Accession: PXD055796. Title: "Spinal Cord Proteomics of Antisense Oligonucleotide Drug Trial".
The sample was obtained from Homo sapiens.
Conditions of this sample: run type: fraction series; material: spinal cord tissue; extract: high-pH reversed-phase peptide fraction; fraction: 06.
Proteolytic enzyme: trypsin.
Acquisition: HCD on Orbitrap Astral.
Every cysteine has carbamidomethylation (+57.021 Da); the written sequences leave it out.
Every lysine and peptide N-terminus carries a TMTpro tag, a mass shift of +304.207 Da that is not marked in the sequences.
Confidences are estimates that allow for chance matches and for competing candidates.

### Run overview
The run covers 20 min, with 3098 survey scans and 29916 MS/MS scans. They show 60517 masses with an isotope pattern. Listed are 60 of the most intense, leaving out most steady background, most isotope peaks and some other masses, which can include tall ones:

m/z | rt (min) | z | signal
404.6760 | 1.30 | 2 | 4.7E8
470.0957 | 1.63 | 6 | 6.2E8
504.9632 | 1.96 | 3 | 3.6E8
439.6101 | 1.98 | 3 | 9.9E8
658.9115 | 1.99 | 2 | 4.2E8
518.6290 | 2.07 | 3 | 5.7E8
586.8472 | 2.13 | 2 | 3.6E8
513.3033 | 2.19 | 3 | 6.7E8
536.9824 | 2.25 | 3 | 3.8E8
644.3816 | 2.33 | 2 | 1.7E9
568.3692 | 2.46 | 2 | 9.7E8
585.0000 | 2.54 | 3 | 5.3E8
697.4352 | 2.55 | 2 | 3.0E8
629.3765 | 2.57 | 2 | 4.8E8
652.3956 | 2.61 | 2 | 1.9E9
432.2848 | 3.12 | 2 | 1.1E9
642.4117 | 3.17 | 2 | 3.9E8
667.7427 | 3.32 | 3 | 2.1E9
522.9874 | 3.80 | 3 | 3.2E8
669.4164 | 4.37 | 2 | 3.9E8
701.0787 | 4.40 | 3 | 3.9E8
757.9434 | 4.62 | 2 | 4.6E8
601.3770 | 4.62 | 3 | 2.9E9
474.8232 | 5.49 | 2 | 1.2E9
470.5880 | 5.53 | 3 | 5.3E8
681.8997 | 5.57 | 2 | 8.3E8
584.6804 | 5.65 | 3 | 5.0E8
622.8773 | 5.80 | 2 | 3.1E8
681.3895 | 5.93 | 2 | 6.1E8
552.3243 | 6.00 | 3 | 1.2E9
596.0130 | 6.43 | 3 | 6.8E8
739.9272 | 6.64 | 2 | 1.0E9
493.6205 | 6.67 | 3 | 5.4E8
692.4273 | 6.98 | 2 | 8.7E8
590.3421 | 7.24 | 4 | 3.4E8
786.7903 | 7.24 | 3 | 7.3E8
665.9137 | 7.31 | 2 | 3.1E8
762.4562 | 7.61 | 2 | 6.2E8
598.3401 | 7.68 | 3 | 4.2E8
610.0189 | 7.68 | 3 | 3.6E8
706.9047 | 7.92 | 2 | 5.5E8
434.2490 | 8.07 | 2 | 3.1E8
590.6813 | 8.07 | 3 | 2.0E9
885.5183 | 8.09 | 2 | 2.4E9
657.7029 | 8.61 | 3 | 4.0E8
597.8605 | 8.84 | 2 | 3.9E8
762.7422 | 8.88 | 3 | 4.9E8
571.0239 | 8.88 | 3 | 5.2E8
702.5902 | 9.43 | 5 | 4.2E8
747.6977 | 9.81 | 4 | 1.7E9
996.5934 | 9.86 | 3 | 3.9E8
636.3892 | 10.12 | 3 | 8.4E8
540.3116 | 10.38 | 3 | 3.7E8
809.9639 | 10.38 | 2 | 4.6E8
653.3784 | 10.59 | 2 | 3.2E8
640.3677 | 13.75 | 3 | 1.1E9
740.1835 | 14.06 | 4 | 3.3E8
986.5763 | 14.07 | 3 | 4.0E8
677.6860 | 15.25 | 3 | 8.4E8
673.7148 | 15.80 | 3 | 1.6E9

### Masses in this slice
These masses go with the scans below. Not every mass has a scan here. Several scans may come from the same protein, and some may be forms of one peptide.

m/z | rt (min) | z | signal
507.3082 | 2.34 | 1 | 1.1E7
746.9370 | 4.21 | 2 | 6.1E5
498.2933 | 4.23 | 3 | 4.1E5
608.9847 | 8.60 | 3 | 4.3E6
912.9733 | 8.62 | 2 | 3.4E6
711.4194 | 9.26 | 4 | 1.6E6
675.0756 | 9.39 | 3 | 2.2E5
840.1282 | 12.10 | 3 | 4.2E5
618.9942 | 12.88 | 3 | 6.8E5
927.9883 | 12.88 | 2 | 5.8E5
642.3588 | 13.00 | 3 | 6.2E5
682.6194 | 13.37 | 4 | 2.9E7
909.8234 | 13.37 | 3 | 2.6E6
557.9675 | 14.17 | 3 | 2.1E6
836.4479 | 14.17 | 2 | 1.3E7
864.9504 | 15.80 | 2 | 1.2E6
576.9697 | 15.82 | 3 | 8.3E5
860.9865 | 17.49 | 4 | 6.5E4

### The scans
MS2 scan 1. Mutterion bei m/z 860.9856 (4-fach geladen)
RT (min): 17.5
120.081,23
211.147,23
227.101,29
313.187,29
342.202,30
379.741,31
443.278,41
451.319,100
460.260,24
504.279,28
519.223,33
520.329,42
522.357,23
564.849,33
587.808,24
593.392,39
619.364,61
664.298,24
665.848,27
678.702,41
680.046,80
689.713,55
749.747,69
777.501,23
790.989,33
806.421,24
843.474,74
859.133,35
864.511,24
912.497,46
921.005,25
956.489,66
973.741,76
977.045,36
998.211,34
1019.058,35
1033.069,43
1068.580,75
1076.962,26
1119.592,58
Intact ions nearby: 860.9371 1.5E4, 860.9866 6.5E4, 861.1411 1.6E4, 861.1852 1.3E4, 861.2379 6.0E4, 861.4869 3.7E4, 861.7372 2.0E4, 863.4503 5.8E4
Top hit: SLEGDLEDLKDQIAQLEASLAAAK (strong, 90%)
Assignments: 451.319 [y1+]; 522.357 [y2+]; 593.392 [y3+]; 806.421 [b5+]; 912.497 [b11++]; 1033.069 [b13++]; 1068.580 [b14++]; 313.187 [internal QIA]

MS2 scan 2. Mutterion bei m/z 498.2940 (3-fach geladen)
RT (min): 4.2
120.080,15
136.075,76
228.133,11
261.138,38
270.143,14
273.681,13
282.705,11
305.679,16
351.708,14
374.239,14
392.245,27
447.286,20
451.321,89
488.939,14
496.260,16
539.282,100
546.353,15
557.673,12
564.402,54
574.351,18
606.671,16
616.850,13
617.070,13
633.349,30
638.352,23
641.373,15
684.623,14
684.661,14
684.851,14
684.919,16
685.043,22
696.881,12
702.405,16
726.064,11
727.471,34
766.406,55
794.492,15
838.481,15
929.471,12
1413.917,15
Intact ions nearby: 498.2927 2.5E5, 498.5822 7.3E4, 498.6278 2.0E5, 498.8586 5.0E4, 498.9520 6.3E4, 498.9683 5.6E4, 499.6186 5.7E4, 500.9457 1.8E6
Top hit: SM(ox)VQYLK (very strong, 99%)
Assignments: 451.321 [y1+]; 564.402 [y2+]; 282.705 [y2++]; 727.471 [y3+]; 392.245 [b1+]; 539.282 [b2+]; 638.352 [b3+]; 766.406 [b4+]; 929.471 [b5+]; 574.351 [b3-CH4SO+]; 228.133 [internal VQ]; 136.075 [imm(Y)]

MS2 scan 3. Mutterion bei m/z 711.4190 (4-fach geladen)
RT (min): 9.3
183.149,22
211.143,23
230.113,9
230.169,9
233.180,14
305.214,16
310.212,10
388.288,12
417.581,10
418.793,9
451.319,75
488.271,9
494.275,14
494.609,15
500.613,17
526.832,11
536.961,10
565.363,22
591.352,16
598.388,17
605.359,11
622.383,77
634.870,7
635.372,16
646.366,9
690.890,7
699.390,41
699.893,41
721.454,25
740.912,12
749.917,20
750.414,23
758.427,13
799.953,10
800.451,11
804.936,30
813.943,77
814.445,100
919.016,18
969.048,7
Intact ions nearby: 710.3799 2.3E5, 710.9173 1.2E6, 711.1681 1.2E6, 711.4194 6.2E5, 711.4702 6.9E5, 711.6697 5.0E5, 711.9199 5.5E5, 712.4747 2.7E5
Top hit: KVSEESETQPLVALVGNK via the M+2 peak (very strong, 99%)
Assignments: 451.319 [y1+]; 565.363 [y2+]; 622.383 [y3+]; 721.454 [y4+]; 418.793 [b2++]; 526.832 [b4++]; 591.352 [b5++]; 634.870 [b6++]; 699.390 [b7++]; 749.917 [b8++]; 813.943 [b9++]; 919.016 [b11++]; 605.359 [y3-NH3+]; 740.912 [b8-H2O++]; 804.936 [b9-H2O++]; 183.149 [internal PL-CO]; 211.143 [internal PL]; 230.113 [internal TQ]; 310.212 [internal PLV]; 305.214 [intact tag]; 635.372 [b6++ iso1]; 699.893 [b7++ iso1]; 750.414 [b8++ iso1]; 814.445 [b9++ iso1]

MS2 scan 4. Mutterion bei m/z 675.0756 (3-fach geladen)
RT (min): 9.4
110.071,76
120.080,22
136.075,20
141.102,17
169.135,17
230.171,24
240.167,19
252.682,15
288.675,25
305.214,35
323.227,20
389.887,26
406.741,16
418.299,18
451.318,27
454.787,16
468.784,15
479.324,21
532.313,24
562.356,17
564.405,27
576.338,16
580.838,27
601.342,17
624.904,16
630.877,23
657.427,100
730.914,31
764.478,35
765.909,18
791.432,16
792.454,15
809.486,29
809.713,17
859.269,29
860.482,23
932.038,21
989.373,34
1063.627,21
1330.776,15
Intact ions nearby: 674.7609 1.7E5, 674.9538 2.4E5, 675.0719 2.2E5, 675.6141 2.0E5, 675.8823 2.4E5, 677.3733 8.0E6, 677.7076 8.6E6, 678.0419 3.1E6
Top hit: RN(deam)VIFQPVAELK (strong, 95%)
Assignments: 451.318 [y1+]; 564.405 [y2+]; 764.478 [y4+]; 576.338 [b2+]; 288.675 [b2++]; 1063.627 [b6+]; 532.313 [b6++]; 580.838 [b7++]; 1330.776 [b9+]; 120.080 [imm(F)]; 305.214 [intact tag]

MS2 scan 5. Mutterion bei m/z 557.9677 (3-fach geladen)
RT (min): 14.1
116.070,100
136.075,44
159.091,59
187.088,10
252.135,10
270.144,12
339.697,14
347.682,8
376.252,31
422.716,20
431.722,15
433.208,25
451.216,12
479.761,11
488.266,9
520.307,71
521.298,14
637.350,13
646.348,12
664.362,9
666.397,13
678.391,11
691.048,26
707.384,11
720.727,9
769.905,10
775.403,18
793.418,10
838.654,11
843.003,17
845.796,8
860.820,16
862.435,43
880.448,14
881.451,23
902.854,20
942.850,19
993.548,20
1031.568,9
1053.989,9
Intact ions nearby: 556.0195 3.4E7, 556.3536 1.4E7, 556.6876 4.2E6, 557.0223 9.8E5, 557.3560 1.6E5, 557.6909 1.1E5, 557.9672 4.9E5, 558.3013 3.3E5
Top hit: ASGWSSIYSVTIP (very strong, 99%)
Assignments: 116.070 [y1+]; 376.252 [b1+]; 520.307 [b3+]; 793.418 [b5+]; 880.448 [b6+]; 993.548 [b7+]; 775.403 [b5-H2O+]; 862.435 [b6-H2O+]; 451.216 [internal SSIY]; 136.075 [imm(Y)]; 159.091 [imm(W)]

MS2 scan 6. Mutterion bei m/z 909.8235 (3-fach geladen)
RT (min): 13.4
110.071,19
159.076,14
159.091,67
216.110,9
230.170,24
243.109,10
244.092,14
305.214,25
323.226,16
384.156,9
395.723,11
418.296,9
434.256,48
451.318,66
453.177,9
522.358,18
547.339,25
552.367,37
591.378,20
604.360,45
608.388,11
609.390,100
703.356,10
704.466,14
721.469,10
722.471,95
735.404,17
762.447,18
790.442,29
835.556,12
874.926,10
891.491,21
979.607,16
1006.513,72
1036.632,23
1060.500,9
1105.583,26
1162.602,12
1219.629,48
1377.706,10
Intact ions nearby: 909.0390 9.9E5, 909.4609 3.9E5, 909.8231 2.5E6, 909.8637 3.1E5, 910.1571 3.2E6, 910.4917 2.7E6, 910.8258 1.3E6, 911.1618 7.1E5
Top hit: EIGWTDVGGWTGQGGSILGTK (very strong, 99%)
Assignments: 451.318 [y1+]; 552.367 [y2+]; 609.390 [y3+]; 722.471 [y4+]; 835.556 [y5+]; 979.607 [y7+]; 1036.632 [y8+]; 434.256 [b1+]; 547.339 [b2+]; 604.360 [b3+]; 790.442 [b4+]; 891.491 [b5+]; 1006.513 [b6+]; 1105.583 [b7+]; 1162.602 [b8+]; 1219.629 [b9+]; 591.378 [y3-H2O+]; 704.466 [y4-H2O+]; 762.447 [a4+]; 159.076 [internal TG]; 243.109 [internal GQG]; 159.091 [imm(W)]; 305.214 [intact tag]

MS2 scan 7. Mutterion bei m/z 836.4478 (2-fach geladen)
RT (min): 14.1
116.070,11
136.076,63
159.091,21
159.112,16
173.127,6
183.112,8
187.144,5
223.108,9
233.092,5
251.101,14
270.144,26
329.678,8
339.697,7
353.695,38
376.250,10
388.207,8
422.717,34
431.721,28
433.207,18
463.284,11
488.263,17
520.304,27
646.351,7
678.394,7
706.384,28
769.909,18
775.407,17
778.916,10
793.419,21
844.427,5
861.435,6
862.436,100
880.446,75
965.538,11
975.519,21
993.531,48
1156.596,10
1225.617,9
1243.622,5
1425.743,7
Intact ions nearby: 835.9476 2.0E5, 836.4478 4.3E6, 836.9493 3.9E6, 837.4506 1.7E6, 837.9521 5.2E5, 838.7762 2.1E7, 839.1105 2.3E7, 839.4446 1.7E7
Same neutral mass as scan 5, at another charge and at about the same time. Recurring here: scan 5's b1+, b3+, b5+, b6+, b7+ and y1+.
Top hit: ASGWSSIYSVTIP (very strong, 99%)
Assignments: 116.070 [y1+]; 376.250 [b1+]; 463.284 [b2+]; 520.304 [b3+]; 706.384 [b4+]; 793.419 [b5+]; 880.446 [b6+]; 993.531 [b7+]; 1156.596 [b8+]; 1243.622 [b9+]; 775.407 [b5-H2O+]; 862.436 [b6-H2O+]; 975.519 [b7-H2O+]; 1225.617 [b9-H2O+]; 1425.743 [b11-H2O+]; 965.538 [a7+]; 223.108 [internal YS-CO]; 233.092 [internal YS-H2O]; 251.101 [internal YS]; 136.076 [imm(Y)]; 159.091 [imm(W)]

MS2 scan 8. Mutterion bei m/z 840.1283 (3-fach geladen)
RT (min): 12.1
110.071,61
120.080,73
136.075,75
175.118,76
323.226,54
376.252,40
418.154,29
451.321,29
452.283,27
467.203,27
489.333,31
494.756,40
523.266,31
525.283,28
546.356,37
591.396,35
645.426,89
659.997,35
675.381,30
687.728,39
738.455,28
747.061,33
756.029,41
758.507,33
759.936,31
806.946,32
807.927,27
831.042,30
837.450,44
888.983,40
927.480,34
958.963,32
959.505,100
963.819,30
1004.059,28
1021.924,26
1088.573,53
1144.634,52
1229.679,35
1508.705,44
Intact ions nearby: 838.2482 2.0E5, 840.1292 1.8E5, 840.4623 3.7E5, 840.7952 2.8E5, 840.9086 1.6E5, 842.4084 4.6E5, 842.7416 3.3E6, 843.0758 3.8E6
Top hit: AIGVLTSGGDAQGMN(deam)AAVRAVVR (moderate, 65%); alternatively AIGVLTSGGDAQ(deam)GMNAAVRAVVR (very weak, 20%)
Assignments (top candidate): 175.118 [y1+]; 1144.634 [y11+]; 376.252 [b1+]; 489.333 [b2+]; 546.356 [b3+]; 645.426 [b4+]; 758.507 [b5+]

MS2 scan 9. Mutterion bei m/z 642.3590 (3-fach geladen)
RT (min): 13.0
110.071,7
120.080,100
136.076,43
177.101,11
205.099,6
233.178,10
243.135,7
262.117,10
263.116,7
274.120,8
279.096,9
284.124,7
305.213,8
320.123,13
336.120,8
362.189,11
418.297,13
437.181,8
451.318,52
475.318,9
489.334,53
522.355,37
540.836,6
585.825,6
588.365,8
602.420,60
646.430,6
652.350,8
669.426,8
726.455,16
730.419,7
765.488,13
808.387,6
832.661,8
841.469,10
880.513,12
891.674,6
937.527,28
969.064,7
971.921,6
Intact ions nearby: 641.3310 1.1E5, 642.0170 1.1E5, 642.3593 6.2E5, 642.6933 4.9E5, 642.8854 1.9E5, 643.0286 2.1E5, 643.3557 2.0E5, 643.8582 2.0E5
Top hit: LAIYDGFDGFAK (very strong, 99%)
Assignments: 451.318 [y1+]; 522.355 [y2+]; 669.426 [y3+]; 726.455 [y4+]; 841.469 [y5+]; 418.297 [b1+]; 489.334 [b2+]; 602.420 [b3+]; 765.488 [b4+]; 880.513 [b5+]; 937.527 [b6+]; 177.101 [internal GF-CO]; 205.099 [internal GF]; 279.096 [internal YD]; 320.123 [internal DGF]; 336.120 [internal YDG]; 120.080 [imm(F)]; 136.076 [imm(Y)]; 305.213 [intact tag]

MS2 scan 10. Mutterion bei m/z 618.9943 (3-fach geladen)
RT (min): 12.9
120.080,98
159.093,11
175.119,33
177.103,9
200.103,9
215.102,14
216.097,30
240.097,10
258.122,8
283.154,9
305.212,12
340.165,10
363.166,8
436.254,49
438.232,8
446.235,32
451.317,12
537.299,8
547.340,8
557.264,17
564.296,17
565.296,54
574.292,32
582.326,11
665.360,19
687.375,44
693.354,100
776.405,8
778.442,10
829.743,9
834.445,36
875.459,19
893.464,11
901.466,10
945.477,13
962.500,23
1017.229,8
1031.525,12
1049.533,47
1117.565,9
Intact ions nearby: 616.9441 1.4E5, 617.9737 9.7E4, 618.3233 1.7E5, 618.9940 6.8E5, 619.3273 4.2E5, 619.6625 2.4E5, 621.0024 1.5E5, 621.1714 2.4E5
Top hit: MEQISQFLQAAER (very strong, 99%)
Assignments: 175.119 [y1+]; 446.235 [y4+]; 574.292 [y5+]; 687.375 [y6+]; 834.445 [y7+]; 962.500 [y8+]; 1049.533 [y9+]; 436.254 [b1+]; 565.296 [b2+]; 693.354 [b3+]; 893.464 [b5+]; 557.264 [y5-NH3+]; 945.477 [y8-NH3+]; 1031.525 [y9-H2O+]; 875.459 [b5-H2O+]; 537.299 [a2+]; 665.360 [a3+]; 200.103 [internal QA]; 216.097 [internal SQ]; 363.166 [internal SQF]; 120.080 [imm(F)]; 305.212 [intact tag]

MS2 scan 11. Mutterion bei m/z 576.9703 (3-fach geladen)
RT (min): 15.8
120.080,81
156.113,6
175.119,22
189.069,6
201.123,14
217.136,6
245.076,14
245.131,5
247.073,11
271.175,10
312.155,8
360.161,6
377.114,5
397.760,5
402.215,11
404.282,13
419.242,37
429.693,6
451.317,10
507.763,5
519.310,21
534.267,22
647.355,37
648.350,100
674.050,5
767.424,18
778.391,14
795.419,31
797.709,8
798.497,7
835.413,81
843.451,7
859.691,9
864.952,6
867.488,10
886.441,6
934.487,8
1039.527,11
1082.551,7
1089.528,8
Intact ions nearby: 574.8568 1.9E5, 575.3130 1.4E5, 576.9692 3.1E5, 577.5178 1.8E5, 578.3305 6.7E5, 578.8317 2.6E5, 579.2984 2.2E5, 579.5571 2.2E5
Top hit: VDEFVGMLDMLR (very strong, 99%)
Assignments: 175.119 [y1+]; 419.242 [y3+]; 534.267 [y4+]; 647.355 [y5+]; 778.391 [y6+]; 835.413 [y7+]; 934.487 [y8+]; 404.282 [b1+]; 519.310 [b2+]; 648.350 [b3+]; 795.419 [b4+]; 1082.551 [b7+]; 271.175 [y2-NH3+]; 402.215 [y3-NH3+]; 767.424 [a4+]; 864.952 [prec++]; 189.069 [internal GM]; 217.136 [internal ML-CO]; 245.076 [internal DE]; 245.131 [internal ML]; 247.073 [internal DM]; 360.161 [internal MLD]; 120.080 [imm(F)]

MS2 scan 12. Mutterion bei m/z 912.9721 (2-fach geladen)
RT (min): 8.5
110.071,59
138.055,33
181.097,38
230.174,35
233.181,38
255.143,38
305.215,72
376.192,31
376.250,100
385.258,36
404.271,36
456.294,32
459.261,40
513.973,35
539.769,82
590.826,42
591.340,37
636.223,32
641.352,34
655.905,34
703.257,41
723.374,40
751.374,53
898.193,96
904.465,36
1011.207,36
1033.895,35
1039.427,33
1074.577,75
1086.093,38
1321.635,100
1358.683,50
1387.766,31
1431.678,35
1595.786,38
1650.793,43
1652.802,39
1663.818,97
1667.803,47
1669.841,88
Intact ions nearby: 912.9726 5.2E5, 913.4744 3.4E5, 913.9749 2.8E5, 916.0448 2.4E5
Top hit: AQSCPTFLCALPR (very strong, 99%)
Assignments: 385.258 [y3+]; 456.294 [y4+]; 1074.577 [y9+]; 1321.635 [y11+]; 376.250 [b1+]; 591.340 [b3+]; 751.374 [b4+]; 255.143 [y2-NH3+]; 1431.678 [y12-H2O+]; 723.374 [a4+]; 904.465 [prec-NH3++]; 459.261 [internal PTFL]; 305.215 [intact tag]

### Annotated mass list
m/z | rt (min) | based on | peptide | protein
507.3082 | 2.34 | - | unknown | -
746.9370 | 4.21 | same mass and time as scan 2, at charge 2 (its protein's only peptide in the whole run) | SM(ox)VQYLK | IAH1 (rests on one peptide)
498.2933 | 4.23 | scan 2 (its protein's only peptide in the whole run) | SM(ox)VQYLK | IAH1 (rests on one peptide)
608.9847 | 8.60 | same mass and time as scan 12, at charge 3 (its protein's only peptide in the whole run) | AQSCPTFLCALPR | ATPAF1 (rests on one peptide)
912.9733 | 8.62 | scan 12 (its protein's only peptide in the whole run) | AQSCPTFLCALPR | ATPAF1 (rests on one peptide)
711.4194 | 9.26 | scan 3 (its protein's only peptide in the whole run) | KVSEESETQPLVALVGNK via the M+2 peak | RAB28 (rests on one peptide)
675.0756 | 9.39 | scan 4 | RN(deam)VIFQPVAELK | PFKP
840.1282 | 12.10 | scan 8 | AIGVLTSGGDAQGMN(deam)AAVRAVVR (uncertain) | PFKP, if the peptide is right
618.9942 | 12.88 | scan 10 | MEQISQFLQAAER | TAGLN2
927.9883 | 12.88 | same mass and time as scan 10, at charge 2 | MEQISQFLQAAER | TAGLN2
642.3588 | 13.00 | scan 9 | LAIYDGFDGFAK | PFKP
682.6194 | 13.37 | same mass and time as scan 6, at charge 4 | EIGWTDVGGWTGQGGSILGTK | PFKP
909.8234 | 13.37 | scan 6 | EIGWTDVGGWTGQGGSILGTK | PFKP
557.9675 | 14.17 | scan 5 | ASGWSSIYSVTIP | SEPTIN8
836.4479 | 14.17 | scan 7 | ASGWSSIYSVTIP | SEPTIN8
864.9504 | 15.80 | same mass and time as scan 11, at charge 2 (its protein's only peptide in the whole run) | VDEFVGMLDMLR | BLOC1S4 (rests on one peptide)
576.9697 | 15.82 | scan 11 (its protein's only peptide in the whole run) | VDEFVGMLDMLR | BLOC1S4 (rests on one peptide)
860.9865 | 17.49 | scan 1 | SLEGDLEDLKDQIAQLEASLAAAK | LMNB1

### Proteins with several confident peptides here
- Scans 4, 6 and 9: 3 peptides of ATP-dependent 6-phosphofructokinase, platelet type (PFKP, Q01813). These scans cover residues 444-455, 460-480 and 725-736 of its 784 residues. Scan 8 may belong here too.